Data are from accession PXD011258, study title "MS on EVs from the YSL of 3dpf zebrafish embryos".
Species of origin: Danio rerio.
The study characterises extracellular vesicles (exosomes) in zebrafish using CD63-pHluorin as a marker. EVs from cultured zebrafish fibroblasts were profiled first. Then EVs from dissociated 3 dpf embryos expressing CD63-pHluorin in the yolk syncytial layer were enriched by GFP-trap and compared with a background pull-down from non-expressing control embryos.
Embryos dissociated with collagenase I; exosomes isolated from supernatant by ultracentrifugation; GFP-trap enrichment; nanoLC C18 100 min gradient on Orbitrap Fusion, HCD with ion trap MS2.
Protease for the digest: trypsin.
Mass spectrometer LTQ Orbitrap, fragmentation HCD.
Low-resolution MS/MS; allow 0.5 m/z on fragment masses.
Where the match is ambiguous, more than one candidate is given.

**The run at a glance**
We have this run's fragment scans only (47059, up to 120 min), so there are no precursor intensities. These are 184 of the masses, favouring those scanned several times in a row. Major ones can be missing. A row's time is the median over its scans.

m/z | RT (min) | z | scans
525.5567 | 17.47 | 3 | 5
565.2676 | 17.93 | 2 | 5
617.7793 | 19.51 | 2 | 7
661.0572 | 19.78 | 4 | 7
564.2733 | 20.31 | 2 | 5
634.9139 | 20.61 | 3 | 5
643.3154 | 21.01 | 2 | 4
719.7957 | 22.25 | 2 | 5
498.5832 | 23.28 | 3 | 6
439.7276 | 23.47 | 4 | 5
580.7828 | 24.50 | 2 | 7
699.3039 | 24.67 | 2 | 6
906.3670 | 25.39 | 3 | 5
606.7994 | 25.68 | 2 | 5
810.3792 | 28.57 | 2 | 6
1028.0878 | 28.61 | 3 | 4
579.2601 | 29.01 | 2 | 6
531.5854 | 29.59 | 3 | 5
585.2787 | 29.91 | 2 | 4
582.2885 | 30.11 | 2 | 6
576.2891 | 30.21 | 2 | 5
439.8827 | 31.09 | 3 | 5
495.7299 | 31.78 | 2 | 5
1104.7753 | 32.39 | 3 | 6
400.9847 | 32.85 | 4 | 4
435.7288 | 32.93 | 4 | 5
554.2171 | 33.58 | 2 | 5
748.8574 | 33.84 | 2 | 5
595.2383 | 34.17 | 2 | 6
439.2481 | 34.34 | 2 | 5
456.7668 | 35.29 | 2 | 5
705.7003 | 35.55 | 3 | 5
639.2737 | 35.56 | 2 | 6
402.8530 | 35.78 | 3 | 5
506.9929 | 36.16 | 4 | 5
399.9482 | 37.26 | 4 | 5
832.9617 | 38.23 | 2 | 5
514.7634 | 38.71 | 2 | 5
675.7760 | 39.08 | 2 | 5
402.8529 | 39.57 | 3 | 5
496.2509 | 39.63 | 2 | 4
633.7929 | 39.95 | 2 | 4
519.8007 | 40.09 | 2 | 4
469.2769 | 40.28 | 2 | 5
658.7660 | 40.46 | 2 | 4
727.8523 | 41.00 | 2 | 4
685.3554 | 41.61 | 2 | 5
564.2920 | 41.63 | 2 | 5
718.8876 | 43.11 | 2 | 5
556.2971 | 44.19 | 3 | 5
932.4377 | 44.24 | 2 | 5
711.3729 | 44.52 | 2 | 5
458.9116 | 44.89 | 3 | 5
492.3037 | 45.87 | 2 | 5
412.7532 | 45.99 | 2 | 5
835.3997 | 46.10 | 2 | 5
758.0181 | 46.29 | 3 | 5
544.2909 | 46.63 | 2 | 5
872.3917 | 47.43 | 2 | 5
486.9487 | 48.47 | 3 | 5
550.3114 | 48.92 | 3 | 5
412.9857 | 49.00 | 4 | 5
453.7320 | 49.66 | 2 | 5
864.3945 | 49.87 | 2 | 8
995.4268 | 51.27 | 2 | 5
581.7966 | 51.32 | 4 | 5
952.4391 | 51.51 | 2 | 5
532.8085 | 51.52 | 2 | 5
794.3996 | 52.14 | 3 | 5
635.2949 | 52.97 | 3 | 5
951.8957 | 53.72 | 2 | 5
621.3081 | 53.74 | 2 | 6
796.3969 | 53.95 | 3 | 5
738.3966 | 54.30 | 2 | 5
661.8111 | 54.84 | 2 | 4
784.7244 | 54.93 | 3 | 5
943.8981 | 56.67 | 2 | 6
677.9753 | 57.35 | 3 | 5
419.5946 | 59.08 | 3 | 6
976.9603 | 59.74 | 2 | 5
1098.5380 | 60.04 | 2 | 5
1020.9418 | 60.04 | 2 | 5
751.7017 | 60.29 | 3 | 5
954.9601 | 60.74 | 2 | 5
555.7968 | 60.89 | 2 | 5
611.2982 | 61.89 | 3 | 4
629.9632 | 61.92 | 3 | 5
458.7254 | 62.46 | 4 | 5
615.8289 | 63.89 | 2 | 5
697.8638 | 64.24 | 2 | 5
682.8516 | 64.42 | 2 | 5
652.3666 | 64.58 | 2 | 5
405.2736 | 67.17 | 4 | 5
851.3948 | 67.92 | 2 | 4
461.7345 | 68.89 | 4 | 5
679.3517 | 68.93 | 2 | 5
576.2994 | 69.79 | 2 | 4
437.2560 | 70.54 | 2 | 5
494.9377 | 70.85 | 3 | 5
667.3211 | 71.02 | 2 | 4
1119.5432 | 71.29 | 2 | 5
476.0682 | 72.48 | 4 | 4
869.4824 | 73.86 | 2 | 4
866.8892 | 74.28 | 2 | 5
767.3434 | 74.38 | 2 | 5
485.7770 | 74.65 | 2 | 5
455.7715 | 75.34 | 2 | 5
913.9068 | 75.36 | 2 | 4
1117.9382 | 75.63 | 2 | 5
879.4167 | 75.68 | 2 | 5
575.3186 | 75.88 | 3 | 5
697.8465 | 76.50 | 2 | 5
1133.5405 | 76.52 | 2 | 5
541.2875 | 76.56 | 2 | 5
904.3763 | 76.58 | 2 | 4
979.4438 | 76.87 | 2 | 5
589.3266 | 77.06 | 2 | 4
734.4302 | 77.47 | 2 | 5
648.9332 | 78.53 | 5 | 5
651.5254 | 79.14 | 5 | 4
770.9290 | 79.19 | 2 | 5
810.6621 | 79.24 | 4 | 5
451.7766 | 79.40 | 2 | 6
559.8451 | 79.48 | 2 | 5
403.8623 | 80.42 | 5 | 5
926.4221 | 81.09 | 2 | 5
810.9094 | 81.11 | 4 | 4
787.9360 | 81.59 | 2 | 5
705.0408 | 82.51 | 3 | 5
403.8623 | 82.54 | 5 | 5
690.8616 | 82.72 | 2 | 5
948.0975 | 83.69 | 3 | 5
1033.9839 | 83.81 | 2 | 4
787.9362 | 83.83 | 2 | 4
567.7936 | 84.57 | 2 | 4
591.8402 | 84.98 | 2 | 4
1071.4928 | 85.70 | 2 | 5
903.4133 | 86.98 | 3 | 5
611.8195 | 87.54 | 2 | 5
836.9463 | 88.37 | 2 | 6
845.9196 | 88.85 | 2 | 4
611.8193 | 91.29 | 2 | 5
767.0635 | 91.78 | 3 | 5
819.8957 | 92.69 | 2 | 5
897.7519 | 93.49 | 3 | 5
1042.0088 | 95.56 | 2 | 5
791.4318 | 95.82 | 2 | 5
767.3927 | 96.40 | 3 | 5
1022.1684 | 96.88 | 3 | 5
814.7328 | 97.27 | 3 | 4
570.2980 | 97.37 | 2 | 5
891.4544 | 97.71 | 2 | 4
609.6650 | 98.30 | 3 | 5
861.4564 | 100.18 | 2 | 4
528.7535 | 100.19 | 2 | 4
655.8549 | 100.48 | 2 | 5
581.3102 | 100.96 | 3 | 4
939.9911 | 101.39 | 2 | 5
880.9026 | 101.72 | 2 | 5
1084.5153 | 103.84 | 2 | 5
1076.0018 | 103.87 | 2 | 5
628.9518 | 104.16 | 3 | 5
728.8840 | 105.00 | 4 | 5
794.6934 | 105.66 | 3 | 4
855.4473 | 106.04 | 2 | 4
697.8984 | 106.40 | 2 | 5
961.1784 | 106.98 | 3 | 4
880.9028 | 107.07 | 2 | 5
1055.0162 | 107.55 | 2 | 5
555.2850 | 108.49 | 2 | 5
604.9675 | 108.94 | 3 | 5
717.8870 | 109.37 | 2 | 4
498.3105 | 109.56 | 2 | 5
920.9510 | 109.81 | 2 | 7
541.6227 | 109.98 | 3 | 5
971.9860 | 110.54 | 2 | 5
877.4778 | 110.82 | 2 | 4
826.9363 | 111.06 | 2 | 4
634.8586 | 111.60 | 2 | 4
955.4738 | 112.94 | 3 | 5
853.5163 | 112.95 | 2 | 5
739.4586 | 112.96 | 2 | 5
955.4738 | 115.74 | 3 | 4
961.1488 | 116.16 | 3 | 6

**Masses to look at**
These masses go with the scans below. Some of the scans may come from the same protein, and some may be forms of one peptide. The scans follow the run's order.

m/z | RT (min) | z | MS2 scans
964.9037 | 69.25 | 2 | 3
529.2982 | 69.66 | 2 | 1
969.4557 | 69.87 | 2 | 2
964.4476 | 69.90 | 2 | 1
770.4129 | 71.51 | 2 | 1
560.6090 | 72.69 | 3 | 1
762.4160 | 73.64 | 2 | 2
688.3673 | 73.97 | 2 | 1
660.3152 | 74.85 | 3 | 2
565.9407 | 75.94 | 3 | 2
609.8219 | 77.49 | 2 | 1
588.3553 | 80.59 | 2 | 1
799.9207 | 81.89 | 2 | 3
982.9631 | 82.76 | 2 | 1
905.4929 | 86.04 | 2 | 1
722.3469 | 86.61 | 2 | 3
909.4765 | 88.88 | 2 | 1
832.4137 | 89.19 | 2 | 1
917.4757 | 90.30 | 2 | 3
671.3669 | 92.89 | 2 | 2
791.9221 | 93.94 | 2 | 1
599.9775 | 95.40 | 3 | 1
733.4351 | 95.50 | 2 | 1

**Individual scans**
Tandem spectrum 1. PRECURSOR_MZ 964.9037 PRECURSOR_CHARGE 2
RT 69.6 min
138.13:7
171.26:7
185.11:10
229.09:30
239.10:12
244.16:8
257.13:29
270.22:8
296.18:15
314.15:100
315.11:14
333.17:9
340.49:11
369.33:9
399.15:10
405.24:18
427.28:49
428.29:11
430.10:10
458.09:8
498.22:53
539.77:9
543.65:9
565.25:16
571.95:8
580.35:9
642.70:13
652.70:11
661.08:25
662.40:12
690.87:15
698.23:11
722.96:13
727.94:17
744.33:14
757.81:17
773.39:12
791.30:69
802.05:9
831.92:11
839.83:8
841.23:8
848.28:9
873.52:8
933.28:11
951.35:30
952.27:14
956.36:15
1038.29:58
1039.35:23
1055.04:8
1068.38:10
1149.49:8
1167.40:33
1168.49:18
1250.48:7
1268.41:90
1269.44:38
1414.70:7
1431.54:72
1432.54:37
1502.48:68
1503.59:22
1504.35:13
Peptide: (+42.01)-DVGLAYTESC(+57.02)PEC(+57.02)TER
Match probability: 85%
Peaks accounted for: b3 (314.15) | y10 (1268.41) | y11 (1431.54) | y6 (791.30) | y12 (1502.48) | y8 (1038.29) | b5 (498.22) | b4 (427.28) | y10 isotope (1269.44) | y11 isotope (1432.54) | y9 (1167.40) | y7 (951.35) | a2 (229.09) | b2 (257.13) | y8 isotope (1039.35) | y12 isotope (1503.59) | y3 (405.24) | y9 isotope (1168.49) | y4 (565.25) | b3-H2O (296.18) | y7 isotope (952.27) | b7-H2O (744.33) | y6-H2O (773.39) | b2-H2O (239.10) | b4 isotope (428.29) | y7-H2O (933.28) | a4 (399.15) | y9-H2O (1149.49) | y10-H2O (1250.48) | y11-NH3 (1414.70)

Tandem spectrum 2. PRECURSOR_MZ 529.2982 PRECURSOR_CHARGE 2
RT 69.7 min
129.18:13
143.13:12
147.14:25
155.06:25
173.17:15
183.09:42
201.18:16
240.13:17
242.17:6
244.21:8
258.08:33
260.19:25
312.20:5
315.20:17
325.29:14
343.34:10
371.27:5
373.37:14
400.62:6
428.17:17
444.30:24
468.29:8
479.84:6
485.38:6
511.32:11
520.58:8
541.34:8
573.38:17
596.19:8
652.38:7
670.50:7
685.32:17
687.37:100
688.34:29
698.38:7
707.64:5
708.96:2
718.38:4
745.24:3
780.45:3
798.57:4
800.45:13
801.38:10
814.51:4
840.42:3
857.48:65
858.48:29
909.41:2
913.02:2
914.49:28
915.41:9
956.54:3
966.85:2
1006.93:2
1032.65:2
Peptide: (+42.01)-TGGINEALLK
Match probability: 85%
Peaks accounted for: y6 (687.37) | y8 (857.48) | b2-H2O (183.09) | b3 (258.08) | y8 isotope (858.48) | y6 isotope (688.34) | y9 (914.49) | y1 (147.14) | y2 (260.19) | y4 (444.30) | b3-H2O (240.13) | y5 (573.38) | b7 (685.32) | b2 (201.18) | a2 (173.17) | y3 (373.37) | y7 (800.45) | y1-H2O (129.18) | y9 isotope (915.41) | b6-H2O (596.19) | b5-NH3 (468.29) | y6-NH3 (670.50) | y2-H2O (242.17) | b5 (485.38) | b4 (371.27) | b8 (798.57) | y8-NH3 (840.42) | b8-H2O (780.45)

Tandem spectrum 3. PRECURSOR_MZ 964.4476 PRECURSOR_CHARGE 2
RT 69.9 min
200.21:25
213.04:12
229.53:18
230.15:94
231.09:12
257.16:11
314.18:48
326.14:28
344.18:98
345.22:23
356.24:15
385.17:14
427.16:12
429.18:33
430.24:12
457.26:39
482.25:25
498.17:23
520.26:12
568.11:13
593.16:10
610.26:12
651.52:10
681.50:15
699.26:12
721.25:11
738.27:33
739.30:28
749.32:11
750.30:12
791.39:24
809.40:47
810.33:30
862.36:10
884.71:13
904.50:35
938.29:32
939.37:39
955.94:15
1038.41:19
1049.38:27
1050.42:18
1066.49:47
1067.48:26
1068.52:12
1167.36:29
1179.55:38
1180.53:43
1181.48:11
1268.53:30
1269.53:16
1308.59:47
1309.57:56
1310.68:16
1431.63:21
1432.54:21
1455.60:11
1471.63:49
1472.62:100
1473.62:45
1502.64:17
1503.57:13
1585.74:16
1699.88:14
Peptide: TQNIYELQEAGAQGVC(+47.98)R
Match probability: 80%
Peaks accounted for: b3 (344.18) | b2 (230.15) | y13 (1471.63) | y12 (1308.59) | y10 (1066.49) | y8 (809.40) | b4 (457.26) | y11 (1179.55) | y7 (738.27) | y9 (938.29) | y8 isotope (810.33) | y2 or b3-H2O (326.14) | y10-NH3 (1049.38) | y10 isotope (1067.48) | y4 (482.25) | y8-H2O (791.39) | y10-NH3 isotope (1050.42) | b15-NH3 (1585.74) | y6 (681.50) | y5 (610.26) | b2-NH3 (213.04) | b6 (749.32) | y7-NH3 or a6 (721.25) | y5-NH3 (593.16) | b7 (862.36)

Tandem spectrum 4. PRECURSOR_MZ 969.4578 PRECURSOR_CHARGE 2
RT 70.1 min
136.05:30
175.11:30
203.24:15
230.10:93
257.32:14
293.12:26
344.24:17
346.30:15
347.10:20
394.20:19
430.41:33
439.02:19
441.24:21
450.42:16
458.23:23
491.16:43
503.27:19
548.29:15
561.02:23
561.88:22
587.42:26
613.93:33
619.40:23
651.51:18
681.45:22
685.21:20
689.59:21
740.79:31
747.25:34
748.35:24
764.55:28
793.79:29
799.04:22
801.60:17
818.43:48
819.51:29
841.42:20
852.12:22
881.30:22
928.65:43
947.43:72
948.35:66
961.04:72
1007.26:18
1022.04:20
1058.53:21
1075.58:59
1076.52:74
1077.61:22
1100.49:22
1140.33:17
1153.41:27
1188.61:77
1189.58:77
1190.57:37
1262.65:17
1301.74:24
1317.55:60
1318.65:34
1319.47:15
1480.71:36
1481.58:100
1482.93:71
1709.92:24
Peptide: TQN(+0.98)IYELQEAGAQGVC(+57.02)R
Match probability: 55%
Peaks accounted for: b2 (230.10) | y11 (1188.61) | y9 (947.43) | y12 (1317.55) | y10 (1075.58) | y8 (818.43) | y4 (491.16) | y13 (1480.71) | y7 (747.25) | y12 isotope (1318.65) | y13²⁺ (740.79) | Imm-Y (136.05) | y1 (175.11) | y8 isotope (819.51) | b4 (458.23) | y5 (619.40) | y10-NH3 (1058.53) | b4-NH3 (441.24)

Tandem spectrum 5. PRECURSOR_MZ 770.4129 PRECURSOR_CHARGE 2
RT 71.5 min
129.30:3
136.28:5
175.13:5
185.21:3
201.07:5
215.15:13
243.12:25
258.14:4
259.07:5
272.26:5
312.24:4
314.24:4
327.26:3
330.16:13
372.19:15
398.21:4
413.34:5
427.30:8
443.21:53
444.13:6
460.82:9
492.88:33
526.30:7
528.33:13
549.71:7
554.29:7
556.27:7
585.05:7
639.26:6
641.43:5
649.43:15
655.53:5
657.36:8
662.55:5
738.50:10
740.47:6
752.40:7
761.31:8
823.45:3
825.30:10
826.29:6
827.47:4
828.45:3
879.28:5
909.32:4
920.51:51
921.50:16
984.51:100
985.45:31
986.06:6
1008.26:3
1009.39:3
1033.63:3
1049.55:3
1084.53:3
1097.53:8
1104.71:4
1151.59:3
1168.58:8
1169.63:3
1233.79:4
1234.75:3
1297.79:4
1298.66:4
Peptide: IEEAIPM(+15.99)VSGPKPR
Match probability: 98%
Peaks accounted for: y9 (984.51) | b4 (443.21) | y9²⁺ (492.88) | y9 isotope (985.45) | b2 (243.12) | y12²⁺ (649.43) | b3 (372.19) | a5 (528.33) | a2 (215.15) | parent-H2O²⁺ (761.31) | y11 (1168.58) | y10 (1097.53) | y5 (554.29) | b5 (556.27) | b4 isotope (444.13) | y7 (740.47) | y6 (641.43) | y1 (175.13) | y2 (272.26) | y12 (1297.79) | y12 isotope (1298.66) | y11 isotope (1169.63) | y11-NH3 (1151.59)

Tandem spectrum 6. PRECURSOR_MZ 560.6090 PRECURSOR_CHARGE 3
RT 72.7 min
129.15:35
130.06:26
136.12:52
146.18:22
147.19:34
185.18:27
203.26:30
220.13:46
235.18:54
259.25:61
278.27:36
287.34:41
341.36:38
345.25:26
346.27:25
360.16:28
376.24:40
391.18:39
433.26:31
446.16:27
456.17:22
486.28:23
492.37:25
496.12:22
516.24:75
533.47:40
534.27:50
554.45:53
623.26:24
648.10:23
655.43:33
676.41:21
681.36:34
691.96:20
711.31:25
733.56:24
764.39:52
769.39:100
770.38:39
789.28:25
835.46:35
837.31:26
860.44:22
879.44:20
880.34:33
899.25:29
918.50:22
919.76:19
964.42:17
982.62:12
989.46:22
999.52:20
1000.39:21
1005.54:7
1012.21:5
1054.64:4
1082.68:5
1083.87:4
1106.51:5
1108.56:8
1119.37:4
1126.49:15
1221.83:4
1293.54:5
Peptide: (+26.02)-VHLSAM(+15.99)TENTYLMK
Match probability: 80%
Peaks accounted for: y6 (769.39) | b5-H2O (516.24) | a2 (235.18) | y4 (554.45) | Imm-Y (136.12) | b5 (534.27) | b3 (376.24) | y3 (391.18) | y6 isotope (770.38) | b6²⁺ (341.36) | y2 (278.27) | y1-H2O (129.15) | b6 (681.36) | y1 (147.19) | y5 (655.43) | b8²⁺ (456.17) | y8 (999.52) | b10 (1126.49) | b10-H2O (1108.56)

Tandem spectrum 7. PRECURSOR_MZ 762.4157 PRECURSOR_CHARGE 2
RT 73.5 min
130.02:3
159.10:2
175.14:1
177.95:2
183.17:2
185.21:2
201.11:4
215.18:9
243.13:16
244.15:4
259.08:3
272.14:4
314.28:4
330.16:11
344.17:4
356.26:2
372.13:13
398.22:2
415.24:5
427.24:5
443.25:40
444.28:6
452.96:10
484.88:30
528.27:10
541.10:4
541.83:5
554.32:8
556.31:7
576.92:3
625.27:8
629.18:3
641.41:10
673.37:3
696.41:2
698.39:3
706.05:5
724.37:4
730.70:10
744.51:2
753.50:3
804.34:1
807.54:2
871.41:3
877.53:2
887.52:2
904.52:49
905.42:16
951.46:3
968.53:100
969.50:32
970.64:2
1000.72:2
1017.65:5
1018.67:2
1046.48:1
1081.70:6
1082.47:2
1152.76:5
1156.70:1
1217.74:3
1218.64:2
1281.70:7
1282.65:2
Relative to scan 5, the neutral mass is about 15.99 Da lighter. The peaks in common include that scan's b2, b3, b4, b5, y1, y2, y5 and y6. Shifted by that mass, divided by the ion's charge: that scan's y9 to 968.53, y9²⁺ to 484.88, y10 to 1081.70, y11 to 1152.76, y12 to 1281.70.
Peptide: IEEAIPMVSGPKPR
Match probability: 99%
Peaks accounted for: y9 (968.53) | b4 (443.25) | y9 isotope (969.50) | y9²⁺ (484.88) | b2 (243.13) | b3 (372.13) | a5 (528.27) | y6 (641.41) | a2 (215.18) | a6 (625.27) | y5 (554.32) | y12 (1281.70) | b5 (556.31) | b4 isotope (444.28) | y10 (1081.70) | a4 (415.24) | y11 (1152.76) | y8-H2O²⁺ (427.24) | y13²⁺ (706.05) | a3 (344.17) | y2 (272.14) | y11²⁺ (576.92) | parent-H2O²⁺ (753.50) | y8 (871.41) | y9-NH3 (951.46) | y12 isotope (1282.65) | y1 (175.14)

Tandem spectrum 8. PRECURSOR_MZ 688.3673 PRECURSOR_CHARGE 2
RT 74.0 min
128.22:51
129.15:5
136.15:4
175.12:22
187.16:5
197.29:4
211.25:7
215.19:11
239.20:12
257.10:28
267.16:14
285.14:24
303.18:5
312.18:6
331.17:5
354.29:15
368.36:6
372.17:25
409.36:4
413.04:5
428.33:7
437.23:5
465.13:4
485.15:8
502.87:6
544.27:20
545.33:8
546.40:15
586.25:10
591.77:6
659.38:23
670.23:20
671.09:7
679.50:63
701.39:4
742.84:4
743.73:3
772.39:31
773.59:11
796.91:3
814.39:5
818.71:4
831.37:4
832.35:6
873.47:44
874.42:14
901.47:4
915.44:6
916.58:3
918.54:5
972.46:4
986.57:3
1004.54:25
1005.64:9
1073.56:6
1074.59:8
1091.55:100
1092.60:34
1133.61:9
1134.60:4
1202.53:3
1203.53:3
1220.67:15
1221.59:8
Peptide: (+42.01)-LESMTLDQLKR
Match probability: 80%
Peaks accounted for: y9 (1091.55) | parent-H2O²⁺ (679.50) | a1 (128.22) | y7 (873.47) | y9 isotope (1092.60) | y6 (772.39) | a2 (257.10) | y8 (1004.54) | b3 (372.17) | b2 (285.14) | y5 (659.38) | y1 (175.12) | y4 (544.27) | y9²⁺ (546.40) | y10 (1220.67) | b3-H2O (354.29) | b2-H2O (267.16) | y7 isotope (874.42) | b5-H2O (586.25) | y8 isotope (1005.64) | b4-H2O (485.15) | y9-NH3 (1074.59) | y10 isotope (1221.59) | y4 isotope (545.33) | y8²⁺ (502.87) | b7 (832.35) | b7-H2O (814.39) | y7²⁺ (437.23) | y2 (303.18) | y10-H2O (1202.53) | y8-H2O (986.57)

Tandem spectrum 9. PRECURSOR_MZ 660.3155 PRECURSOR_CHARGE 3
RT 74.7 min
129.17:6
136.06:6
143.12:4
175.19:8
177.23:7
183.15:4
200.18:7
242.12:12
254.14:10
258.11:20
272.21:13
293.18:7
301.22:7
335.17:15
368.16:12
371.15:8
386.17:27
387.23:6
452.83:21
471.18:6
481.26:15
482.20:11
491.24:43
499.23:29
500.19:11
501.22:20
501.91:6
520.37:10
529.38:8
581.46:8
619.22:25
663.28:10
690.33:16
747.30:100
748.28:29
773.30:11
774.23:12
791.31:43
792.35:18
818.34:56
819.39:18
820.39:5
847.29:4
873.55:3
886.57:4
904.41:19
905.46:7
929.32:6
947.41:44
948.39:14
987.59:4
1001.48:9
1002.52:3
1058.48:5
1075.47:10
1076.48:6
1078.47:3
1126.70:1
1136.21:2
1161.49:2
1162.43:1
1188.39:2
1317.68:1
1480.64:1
Peptide: (+42.01)-TQNIYELQEAGAQGVC(+57.02)R
Match probability: 50%
Peaks accounted for: y7 (747.30) | y8 (818.34) | y9 (947.41) | y4 (491.24) | b6 (791.31) | b4 (499.23) | y7 isotope (748.28) | b3 (386.17) | y5 (619.22) | b7²⁺ (452.83) | b7 (904.41) | b6 isotope (792.35) | y8 isotope (819.39) | y6 (690.33) | b4-H2O (481.26) | y2 (335.17) | y9 isotope (948.39) | b2 (272.21) | b3-H2O (368.16) | b6-NH3 (774.23) | b6-H2O or b14²⁺ (773.30) | b4 isotope (500.19) | y10 (1075.47) | b2-H2O (254.14) | y1 (175.19) | b9²⁺ (581.46) | y10-H2O²⁺ (529.38) | b7 isotope (905.46) | Imm-Y (136.06) | y9-H2O (929.32) | b3 isotope (387.23) | a4 (471.18) | y10 isotope (1076.48) | y10-NH3 (1058.48) | b9 (1161.49) | b9 isotope (1162.43) | y13 (1480.64) | y12 (1317.68)

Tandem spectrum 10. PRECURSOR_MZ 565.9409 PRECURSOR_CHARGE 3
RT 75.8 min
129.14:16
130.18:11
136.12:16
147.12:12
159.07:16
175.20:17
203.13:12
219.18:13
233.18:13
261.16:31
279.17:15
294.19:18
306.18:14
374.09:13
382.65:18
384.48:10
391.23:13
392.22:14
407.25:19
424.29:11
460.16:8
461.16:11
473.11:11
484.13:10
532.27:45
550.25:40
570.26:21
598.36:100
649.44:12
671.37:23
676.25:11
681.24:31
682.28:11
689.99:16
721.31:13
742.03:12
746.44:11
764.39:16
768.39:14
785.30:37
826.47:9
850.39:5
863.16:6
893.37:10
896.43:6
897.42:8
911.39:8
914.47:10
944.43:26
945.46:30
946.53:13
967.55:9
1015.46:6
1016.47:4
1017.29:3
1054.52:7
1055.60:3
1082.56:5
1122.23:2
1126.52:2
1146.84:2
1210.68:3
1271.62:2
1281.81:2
Peptide: (+42.01)-VHLSAMTENTYLM(+15.99)K
Match probability: 85%
Peaks accounted for: b5-H2O (532.27) | b5 (550.25) | y6 (785.30) | b6 (681.24) | b2-H2O (261.16) | y5 (671.37) | y4 (570.26) | y3 (407.25) | y2 (294.19) | b7-H2O²⁺ (382.65) | b7-H2O (764.39) | Imm-Y (136.12) | y1-H2O (129.14) | b2 (279.17) | y6-NH3 (768.39) | b3 (392.22) | y1 (147.12) | b6 isotope (682.28) | b4-H2O (461.16) | b8-H2O (893.37) | y7 (914.47) | b8 (911.39) | y7-NH3 (897.42) | y7-H2O (896.43) | y8 (1015.46) | y8 isotope (1016.47) | b10 (1126.52) | b11-H2O (1271.62)

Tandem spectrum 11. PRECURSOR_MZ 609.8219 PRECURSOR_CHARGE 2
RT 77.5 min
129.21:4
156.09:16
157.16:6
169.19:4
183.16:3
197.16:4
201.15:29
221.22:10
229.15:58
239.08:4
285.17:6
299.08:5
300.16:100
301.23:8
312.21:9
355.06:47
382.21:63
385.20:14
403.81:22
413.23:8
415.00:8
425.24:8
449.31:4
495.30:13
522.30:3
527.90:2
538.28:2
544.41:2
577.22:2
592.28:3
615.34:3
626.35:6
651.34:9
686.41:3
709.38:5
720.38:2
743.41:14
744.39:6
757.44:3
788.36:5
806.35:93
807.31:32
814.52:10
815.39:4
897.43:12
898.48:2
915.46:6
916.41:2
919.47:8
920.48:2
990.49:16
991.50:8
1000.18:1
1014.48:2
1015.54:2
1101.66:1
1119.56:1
Peptide: VEALPVDLPEH
Match probability: 99%
Peaks accounted for: b3 (300.16) | y7 (806.35) | y3 (382.21) | b2 (229.15) | y6²⁺ (355.06) | y7 isotope (807.31) | a2 (201.15) | y7²⁺ (403.81) | y9 (990.49) | y1 (156.09) | a4 (385.20) | y4 (495.30) | b4 (413.23) | y9 isotope (991.50) | y8 (919.47) | y2 (285.17) | y7-H2O (788.36) | y6 (709.38) | y5-H2O (592.28) | y8 isotope (920.48) | y10-H2O (1101.66) | y10 (1119.56)

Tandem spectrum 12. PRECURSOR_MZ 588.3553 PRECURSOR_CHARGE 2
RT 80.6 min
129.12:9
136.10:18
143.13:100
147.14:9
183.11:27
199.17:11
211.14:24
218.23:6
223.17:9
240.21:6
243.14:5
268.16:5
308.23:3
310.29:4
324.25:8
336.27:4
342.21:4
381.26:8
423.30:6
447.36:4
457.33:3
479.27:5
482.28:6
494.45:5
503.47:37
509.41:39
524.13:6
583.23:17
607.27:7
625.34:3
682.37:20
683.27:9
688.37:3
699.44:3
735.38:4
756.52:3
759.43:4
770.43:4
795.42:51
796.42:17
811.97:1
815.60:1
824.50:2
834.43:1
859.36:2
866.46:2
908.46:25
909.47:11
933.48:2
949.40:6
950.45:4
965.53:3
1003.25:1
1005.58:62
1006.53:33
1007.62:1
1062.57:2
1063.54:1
Peptide: LPK(+42.01)IVTTYAK
Match probability: 90%
Peaks accounted for: y7 (795.42) | a2 (183.11) | b2 (211.14) | y6 (682.37) | Imm-Y (136.10) | y5 (583.23) | y7 isotope (796.42) | y1 (147.14) | y1-H2O (129.12) | y6 isotope (683.27) | y2 (218.23) | y4 (482.28) | b4 (494.45) | y8 (965.53)

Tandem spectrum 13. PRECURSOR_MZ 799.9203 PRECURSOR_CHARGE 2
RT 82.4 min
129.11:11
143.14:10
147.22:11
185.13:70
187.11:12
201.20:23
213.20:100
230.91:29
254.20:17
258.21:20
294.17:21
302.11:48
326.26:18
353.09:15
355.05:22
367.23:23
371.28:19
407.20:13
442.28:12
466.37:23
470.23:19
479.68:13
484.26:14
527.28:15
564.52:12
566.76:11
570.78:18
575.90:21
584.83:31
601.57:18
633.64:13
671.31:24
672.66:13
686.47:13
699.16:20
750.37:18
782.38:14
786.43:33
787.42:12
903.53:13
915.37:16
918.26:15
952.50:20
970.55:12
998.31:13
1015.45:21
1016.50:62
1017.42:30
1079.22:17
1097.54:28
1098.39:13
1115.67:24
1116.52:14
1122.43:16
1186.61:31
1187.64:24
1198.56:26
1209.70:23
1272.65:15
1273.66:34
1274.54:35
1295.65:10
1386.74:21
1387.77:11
Peptide: VLLSAVTEN(+0.98)TYLM(+15.99)K
Match probability: 98%
Peaks accounted for: b2 (213.20) | a2 (185.13) | y8 (1016.50) | y11 (1273.66) | y6 (786.43) | y10-H2O²⁺ (584.83) | y10 (1186.61) | y8 isotope (1017.42) | y9-H2O (1097.54) | y10 isotope (1187.64) | y5 (671.31) | y9 (1115.67) | b5-H2O (466.37) | y2 (294.17) | y12 (1386.74) | y13²⁺ (750.37) | b3 (326.26) | y7 (915.37) | b5 (484.26) | y9 isotope (1116.52) | y3 (407.20) | y9-H2O isotope (1098.39) | y6 isotope (787.42) | y12 isotope (1387.77) | y1 (147.22) | y1-H2O (129.11)

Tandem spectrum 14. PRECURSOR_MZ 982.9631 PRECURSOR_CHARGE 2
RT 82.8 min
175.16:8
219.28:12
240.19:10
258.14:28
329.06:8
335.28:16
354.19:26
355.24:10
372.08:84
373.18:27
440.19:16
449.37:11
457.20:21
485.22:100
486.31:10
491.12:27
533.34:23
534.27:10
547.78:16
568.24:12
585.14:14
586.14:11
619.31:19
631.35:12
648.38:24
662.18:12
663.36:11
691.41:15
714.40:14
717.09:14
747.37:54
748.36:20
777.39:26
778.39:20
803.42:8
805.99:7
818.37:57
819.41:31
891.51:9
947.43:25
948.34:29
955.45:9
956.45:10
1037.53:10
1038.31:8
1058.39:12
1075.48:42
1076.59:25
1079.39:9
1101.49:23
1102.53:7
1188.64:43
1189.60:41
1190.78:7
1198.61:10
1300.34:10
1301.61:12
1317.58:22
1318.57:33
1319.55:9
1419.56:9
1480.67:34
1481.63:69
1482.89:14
Peptide: (+27.99)-TQNIYELQEAGAQGVC(+57.02)R
Match probability: 50%
Alternative assignments: T(+27.99)QNIYELQEAGAQGVC(+57.02)R (35%)
These differ only in where the modification sits.
Peaks accounted for, taking the likeliest candidate: b4 (485.22) | b3 (372.08) | y8 (818.37) | y7 (747.37) | y11 (1188.64) | y10 (1075.48) | y11 isotope (1189.60) | y13 (1480.67) | y8 isotope (819.41) | b2 (258.14) | b3 isotope (373.18) | y4 (491.12) | b6 (777.39) | b3-H2O (354.19) | y9 (947.43) | y10 isotope (1076.59) | b5 (648.38) | y12 (1317.58) | a4 (457.20) | y7 isotope (748.36) | y5 (619.31) | y2 (335.28) | b5-NH3 (631.35) | b2-H2O (240.19) | b4 isotope (486.31) | y1 (175.16)

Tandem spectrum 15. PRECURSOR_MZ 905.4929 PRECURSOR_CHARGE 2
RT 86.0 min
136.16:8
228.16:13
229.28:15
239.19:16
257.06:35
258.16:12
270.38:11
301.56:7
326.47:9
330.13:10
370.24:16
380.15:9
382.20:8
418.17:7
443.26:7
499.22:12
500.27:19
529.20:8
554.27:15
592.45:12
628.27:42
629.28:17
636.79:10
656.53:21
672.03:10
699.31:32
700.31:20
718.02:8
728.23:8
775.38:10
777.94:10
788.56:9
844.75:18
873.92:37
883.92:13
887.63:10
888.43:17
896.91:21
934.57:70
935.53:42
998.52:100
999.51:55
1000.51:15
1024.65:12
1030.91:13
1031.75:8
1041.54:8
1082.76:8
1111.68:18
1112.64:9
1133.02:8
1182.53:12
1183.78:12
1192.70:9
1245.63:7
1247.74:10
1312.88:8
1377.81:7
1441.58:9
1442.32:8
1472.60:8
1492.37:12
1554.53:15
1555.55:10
Peptide: (+42.01)-TIIEEAIPM(+15.99)VTGPKPR
Match probability: 35%
Peaks accounted for: y9 (998.52) | y9 isotope (999.51) | b5 (628.27) | b2 (257.06) | b6 (699.31) | y12²⁺ (656.53) | y9²⁺ (500.27) | y10 (1111.68) | b5 isotope (629.28) | b3 (370.24) | b2-H2O (239.19) | y5 (554.27) | b4 (499.22) | y11 (1182.53) | y10 isotope (1112.64) | y3-H2O (382.20)

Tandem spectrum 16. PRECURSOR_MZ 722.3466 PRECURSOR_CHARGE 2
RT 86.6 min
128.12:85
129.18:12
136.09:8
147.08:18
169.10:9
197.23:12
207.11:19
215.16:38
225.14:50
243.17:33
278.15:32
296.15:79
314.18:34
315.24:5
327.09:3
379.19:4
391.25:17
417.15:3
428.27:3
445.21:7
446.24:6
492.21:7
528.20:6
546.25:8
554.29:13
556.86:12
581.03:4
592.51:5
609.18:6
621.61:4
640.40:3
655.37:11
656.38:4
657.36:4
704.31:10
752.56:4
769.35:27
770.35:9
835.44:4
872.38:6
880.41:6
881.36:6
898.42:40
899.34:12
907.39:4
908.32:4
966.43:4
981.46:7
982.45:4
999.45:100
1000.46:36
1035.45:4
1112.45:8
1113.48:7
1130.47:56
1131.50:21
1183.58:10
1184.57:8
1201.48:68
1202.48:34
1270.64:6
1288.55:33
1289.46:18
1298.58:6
Peptide: (+42.01)-LSAMTENTYLMK
Match probability: 75%
Peaks accounted for: y8 (999.45) | a1 (128.12) | b3-H2O (296.15) | y10 (1201.48) | y9 (1130.47) | b2-H2O (225.14) | y7 (898.42) | a2 (215.16) | y8 isotope (1000.46) | y10 isotope (1202.48) | b3 (314.18) | y11 (1288.55) | b2 (243.17) | y2 (278.15) | y6 (769.35) | y9 isotope (1131.50) | y1 (147.08) | y11 isotope (1289.46) | y3 (391.25) | y4 (554.29) | y7 isotope (899.34) | y9-H2O²⁺ (556.86) | y5 (655.37) | y10-H2O (1183.58) | y6 isotope (770.35) | Imm-Y (136.09) | y9-H2O (1112.45) | b5 (546.25) | y8-H2O (981.46) | b4 (445.21) | y7-NH3 (881.36) | b8-H2O (872.38) | y11-H2O (1270.64) | b5-H2O (528.20) | y7-H2O (880.41) | b9-H2O (1035.45) | y5 isotope (656.38) | a4 (417.15)

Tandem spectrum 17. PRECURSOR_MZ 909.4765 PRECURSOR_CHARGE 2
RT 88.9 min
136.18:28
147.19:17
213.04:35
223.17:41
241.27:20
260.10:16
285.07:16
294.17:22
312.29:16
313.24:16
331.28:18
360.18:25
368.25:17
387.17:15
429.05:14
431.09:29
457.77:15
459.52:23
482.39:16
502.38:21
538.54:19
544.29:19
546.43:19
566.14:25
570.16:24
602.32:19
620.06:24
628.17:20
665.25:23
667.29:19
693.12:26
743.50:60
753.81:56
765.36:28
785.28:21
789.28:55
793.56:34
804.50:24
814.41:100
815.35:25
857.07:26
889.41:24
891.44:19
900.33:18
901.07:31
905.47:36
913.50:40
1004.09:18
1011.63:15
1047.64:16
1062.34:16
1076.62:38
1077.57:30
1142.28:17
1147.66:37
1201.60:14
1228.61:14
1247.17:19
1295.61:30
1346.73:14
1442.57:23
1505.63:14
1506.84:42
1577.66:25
Peptide: (+26.02)-ITAPDM(+15.99)AYVAGAANVAIK
Match probability: 65%
Peaks accounted for: y9 (814.41) | y8 (743.50) | y15²⁺ (753.81) | y16²⁺ (789.28) | y15 (1506.84) | b2-H2O (223.17) | y10 (913.50) | y11 (1076.62) | y12 (1147.66) | b8 (905.47) | a2 (213.04) | y11 isotope (1077.57) | Imm-Y (136.18) | y9 isotope (815.35) | y16 (1577.66) | b3-H2O (294.17) | b2 (241.27) | y5 (544.29) | y3 (331.28) | parent-H2O²⁺ (900.33) | y1 (147.19) | y3-H2O (313.24) | b3 (312.29) | y2 (260.10)

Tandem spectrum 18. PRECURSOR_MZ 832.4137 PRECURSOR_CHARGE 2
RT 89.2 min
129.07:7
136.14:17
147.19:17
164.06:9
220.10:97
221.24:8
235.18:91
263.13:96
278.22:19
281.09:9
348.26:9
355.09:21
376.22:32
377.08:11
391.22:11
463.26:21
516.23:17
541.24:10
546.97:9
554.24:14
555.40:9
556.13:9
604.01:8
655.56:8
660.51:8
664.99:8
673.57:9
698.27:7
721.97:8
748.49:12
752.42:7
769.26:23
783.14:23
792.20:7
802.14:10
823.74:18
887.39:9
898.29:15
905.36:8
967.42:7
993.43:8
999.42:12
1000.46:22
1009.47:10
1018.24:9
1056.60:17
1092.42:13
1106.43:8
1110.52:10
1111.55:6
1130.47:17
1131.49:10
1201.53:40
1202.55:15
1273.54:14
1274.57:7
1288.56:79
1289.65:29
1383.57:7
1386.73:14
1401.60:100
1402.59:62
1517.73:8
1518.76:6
Peptide: (+26.02)-VHLSAMTENTYLMK
Match probability: 75%
Peaks accounted for: y12 (1401.60) | b2 (263.13) | a2 (235.18) | y11 (1288.56) | y12 isotope (1402.59) | y10 (1201.53) | b3 (376.22) | y11 isotope (1289.65) | y6 (769.26) | b4 (463.26) | y2 (278.22) | y1 (147.19) | Imm-Y (136.14) | y9 (1130.47) | b5-H2O (516.23) | y7 (898.29) | y10 isotope (1202.55) | b12 (1386.73) | b11 (1273.54) | y4 (554.24) | b10-H2O (1092.42) | y8 (999.42) | y3 (391.22) | b3 isotope (377.08) | y9 isotope (1131.49) | b10 (1110.52) | b9 (1009.47) | a3 (348.26) | b13 (1517.73) | y1-H2O (129.07) | b11 isotope (1274.57) | y12-H2O (1383.57) | y6-NH3 (752.42) | b10 isotope (1111.55) | b13 isotope (1518.76)

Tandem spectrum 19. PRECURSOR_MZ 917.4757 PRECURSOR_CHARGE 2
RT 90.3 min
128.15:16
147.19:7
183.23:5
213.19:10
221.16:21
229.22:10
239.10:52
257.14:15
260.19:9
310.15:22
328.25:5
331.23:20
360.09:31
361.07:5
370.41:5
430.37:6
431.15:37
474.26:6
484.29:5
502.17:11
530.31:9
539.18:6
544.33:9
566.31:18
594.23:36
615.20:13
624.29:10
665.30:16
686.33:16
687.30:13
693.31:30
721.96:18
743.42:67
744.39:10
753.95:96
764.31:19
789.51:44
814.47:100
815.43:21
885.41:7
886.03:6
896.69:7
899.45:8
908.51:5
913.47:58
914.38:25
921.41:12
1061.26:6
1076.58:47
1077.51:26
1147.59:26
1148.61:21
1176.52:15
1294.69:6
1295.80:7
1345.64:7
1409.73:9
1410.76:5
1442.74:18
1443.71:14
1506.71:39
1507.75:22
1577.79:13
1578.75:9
Peptide: (+42.01)-ITAPDM(+15.99)AYVAGAANVAIK
Match probability: 70%
Peaks accounted for: y9 (814.47) | y15²⁺ (753.95) | y8 (743.42) | y10 (913.47) | b2-H2O (239.10) | y11 (1076.58) | y16²⁺ (789.51) | y15 (1506.71) | y12 (1147.59) | y11 isotope (1077.51) | y10 isotope (914.38) | b3-H2O (310.15) | y15 isotope (1507.75) | y12 isotope (1148.61) | y9 isotope (815.43) | y3 (331.23) | a1 (128.15) | y7 (686.33) | b2 (257.14) | y16 (1577.79) | b6 (687.30) | b8 (921.41) | a2 (229.22) | y8 isotope (744.39) | y5 (544.33) | y2 (260.19) | y14 (1409.73) | y16 isotope (1578.75) | y1 (147.19) | y4 (430.37) | y13 (1294.69) | b3 (328.25) | y14 isotope (1410.76) | parent-H2O²⁺ (908.51)

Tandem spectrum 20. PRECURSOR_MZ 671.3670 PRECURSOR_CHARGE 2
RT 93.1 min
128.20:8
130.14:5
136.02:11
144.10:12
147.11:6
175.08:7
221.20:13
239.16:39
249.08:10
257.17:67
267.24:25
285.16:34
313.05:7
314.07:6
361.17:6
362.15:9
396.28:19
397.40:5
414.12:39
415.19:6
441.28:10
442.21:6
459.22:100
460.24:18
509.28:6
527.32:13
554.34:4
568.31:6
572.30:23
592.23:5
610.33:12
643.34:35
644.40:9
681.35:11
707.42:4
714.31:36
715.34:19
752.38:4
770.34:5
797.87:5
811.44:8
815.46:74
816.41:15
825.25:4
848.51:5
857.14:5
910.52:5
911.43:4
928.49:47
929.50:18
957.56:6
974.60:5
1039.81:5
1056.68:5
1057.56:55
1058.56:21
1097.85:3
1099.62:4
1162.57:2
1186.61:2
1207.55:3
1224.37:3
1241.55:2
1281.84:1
Peptide: (+42.01)-EIELTAALPSQK
Match probability: 70%
Peaks accounted for: y4 (459.22) | y8 (815.46) | a2 or y2-H2O (257.17) | y10 (1057.56) | y9 (928.49) | b3 (414.12) | y7 (714.31) | y6 (643.34) | b2 (285.16) | b2-H2O (267.24) | y5 (572.30) | y10 isotope (1058.56) | b3-H2O (396.28) | y7 isotope (715.34) | y9 isotope (929.50) | y4 isotope (460.24) | y8 isotope (816.41) | b4 (527.32) | b5-H2O (610.33) | a1 (144.10) | b6-H2O (681.35) | y4-H2O (441.28) | y6 isotope (644.40) | y3 (362.15) | b3 isotope (415.19) | y1 (147.11) | b4-H2O (509.28) | b3-H2O isotope (397.40) | y1-NH3 (130.14) | b7 (770.34) | y9-H2O (910.52) | y5-H2O (554.34) | b7-H2O (752.38)

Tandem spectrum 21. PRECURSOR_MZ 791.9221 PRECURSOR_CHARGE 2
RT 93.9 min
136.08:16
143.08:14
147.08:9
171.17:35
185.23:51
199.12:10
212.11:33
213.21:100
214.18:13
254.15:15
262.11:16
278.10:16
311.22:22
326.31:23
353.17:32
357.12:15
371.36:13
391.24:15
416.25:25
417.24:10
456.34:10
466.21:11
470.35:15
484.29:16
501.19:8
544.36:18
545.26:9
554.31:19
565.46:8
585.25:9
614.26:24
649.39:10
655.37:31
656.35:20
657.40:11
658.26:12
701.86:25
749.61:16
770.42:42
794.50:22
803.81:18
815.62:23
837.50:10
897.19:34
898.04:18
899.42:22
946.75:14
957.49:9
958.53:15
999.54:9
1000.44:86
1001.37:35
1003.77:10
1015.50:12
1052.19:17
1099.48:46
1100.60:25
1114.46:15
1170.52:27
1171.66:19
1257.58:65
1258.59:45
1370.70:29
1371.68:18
Relative to scan 13, this peptide measures about 16.00 Da lighter. Shared peaks include that scan's b2, b3, b5 and y1. Moved by the same mass: scan 13's y2 to 278.10, y3 to 391.24, y5 to 655.37, y6 to 770.42, y7 to 899.42.
Peptide: VLLSAVTEN(+0.98)TYLMK
Match probability: 95%
Peaks accounted for: b2 (213.21) | y8 (1000.44) | y11 (1257.58) | a2 (185.23) | y9 (1099.48) | y11 isotope (1258.59) | y6 (770.42) | y8 isotope (1001.37) | y5 (655.37) | y12 (1370.70) | y10 (1170.52) | y9 isotope (1100.60) | b3 (326.31) | y7 (899.42) | y4 (554.31) | y10 isotope (1171.66) | y12 isotope (1371.68) | y2 (278.10) | b5 (484.29) | Imm-Y (136.08) | y3 (391.24) | b5-H2O (466.21) | a5 (456.34) | y1 (147.08) | b6-H2O (565.46)

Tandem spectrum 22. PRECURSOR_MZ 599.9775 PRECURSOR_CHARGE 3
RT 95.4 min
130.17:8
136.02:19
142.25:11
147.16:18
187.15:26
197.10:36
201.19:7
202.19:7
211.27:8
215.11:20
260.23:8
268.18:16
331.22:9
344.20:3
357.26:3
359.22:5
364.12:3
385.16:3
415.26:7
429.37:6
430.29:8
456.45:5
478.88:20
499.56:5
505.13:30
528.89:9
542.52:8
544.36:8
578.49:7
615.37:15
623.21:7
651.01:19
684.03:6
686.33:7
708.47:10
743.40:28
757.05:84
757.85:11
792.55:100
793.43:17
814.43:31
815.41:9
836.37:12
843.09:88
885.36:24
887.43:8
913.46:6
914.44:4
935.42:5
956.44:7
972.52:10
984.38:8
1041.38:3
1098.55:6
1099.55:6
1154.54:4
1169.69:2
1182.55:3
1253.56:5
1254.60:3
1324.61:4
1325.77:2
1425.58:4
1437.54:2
Peptide: no confident match

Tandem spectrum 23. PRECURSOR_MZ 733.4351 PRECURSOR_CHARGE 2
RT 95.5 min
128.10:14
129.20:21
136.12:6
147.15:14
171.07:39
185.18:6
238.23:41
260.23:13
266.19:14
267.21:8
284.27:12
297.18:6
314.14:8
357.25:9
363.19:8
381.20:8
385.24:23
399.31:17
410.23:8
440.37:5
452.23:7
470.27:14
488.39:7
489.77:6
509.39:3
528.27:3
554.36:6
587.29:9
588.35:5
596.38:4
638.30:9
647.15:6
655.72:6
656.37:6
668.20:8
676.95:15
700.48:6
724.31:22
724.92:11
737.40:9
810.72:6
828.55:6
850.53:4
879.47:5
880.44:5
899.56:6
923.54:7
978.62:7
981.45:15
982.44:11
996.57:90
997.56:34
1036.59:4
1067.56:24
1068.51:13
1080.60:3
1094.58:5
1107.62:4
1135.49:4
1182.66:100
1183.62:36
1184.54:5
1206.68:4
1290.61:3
Peptide: (+42.01)-IKDAPAQIVEVLK
Match probability: 75%
Peaks accounted for: y11 (1182.66) | y9 (996.57) | y11 isotope (1183.62) | y9 isotope (997.56) | y10 (1067.56) | parent-H2O²⁺ (724.31) | y1-H2O (129.20) | b3 (399.31) | b2-H2O (266.19) | y1 (147.15) | b4 (470.27) | a1 (128.10) | y10 isotope (1068.51) | y2 (260.23) | b2 (284.27) | b6 (638.30) | y5 (587.29) | b3-H2O (381.20) | y4 (488.39) | b4-H2O (452.23) | b10²⁺ (554.36) | y6 (700.48) | y8 (899.56) | y7 (828.55) | b8 (879.47) | b10 (1107.62) | b11 (1206.68)

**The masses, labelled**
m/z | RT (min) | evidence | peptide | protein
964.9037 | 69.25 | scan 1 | (+42.01)-DVGLAYTESC(+57.02)PEC(+57.02)TER | a variant or close relative of vtg1
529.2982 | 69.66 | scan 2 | (+42.01)-TGGINEALLK | a variant or close relative of vtg1
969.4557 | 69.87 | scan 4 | TQN(+0.98)IYELQEAGAQGVC(+57.02)R (uncertain) | a variant or close relative of vtg1, if the peptide is right
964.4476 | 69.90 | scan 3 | TQNIYELQEAGAQGVC(+47.98)R (uncertain) | a variant or close relative of vtg1, if the peptide is right
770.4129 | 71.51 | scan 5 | IEEAIPM(+15.99)VSGPKPR | a variant or close relative of vtg1
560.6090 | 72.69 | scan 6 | (+26.02)-VHLSAM(+15.99)TENTYLMK (uncertain) | a variant or close relative of vtg1, if the peptide is right
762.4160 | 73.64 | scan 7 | IEEAIPMVSGPKPR | a variant or close relative of vtg1
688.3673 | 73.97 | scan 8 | (+42.01)-LESMTLDQLKR (uncertain) | a variant or close relative of vtg1, if the peptide is right
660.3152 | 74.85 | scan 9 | (+42.01)-TQNIYELQEAGAQGVC(+57.02)R (only a guess) | a variant or close relative of vtg1, if the peptide is right
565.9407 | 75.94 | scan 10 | (+42.01)-VHLSAMTENTYLM(+15.99)K | a variant or close relative of vtg1
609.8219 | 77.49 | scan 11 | VEALPVDLPEH | a variant or close relative of vtg1
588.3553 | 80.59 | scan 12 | LPK(+42.01)IVTTYAK | a variant or close relative of vtg1
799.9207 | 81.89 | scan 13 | VLLSAVTEN(+0.98)TYLM(+15.99)K | a variant or close relative of vtg1
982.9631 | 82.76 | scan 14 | (+27.99)-TQNIYELQEAGAQGVC(+57.02)R (site uncertain) | a variant or close relative of vtg1
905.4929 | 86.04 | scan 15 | (+42.01)-TIIEEAIPM(+15.99)VTGPKPR (only a guess) | a variant or close relative of vtg1, if the peptide is right
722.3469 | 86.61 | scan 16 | (+42.01)-LSAMTENTYLMK (uncertain) | a variant or close relative of vtg1, if the peptide is right
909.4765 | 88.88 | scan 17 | (+26.02)-ITAPDM(+15.99)AYVAGAANVAIK (uncertain) | a variant or close relative of vtg1, if the peptide is right
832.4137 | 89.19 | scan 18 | (+26.02)-VHLSAMTENTYLMK (uncertain) | a variant or close relative of vtg1, if the peptide is right
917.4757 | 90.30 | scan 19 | (+42.01)-ITAPDM(+15.99)AYVAGAANVAIK (uncertain) | a variant or close relative of vtg1, if the peptide is right
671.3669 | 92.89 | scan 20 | (+42.01)-EIELTAALPSQK (uncertain) | a variant or close relative of vtg1, if the peptide is right
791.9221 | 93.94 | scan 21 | VLLSAVTEN(+0.98)TYLMK | a variant or close relative of vtg1
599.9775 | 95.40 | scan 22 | unknown | -
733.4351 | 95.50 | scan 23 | (+42.01)-IKDAPAQIVEVLK (uncertain) | a variant or close relative of vtg1, if the peptide is right

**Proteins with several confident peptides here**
- Scans 1, 2, 5, 7, 10, 11, 12, 13, 14 and 21: 8 peptides of Vitellogenin 1 (vtg1, Q1LWN2) or of its close relatives. Scans 3, 4, 6, 8, 9, 15, 16, 17, 18, 19, 20 and 23 may belong here too.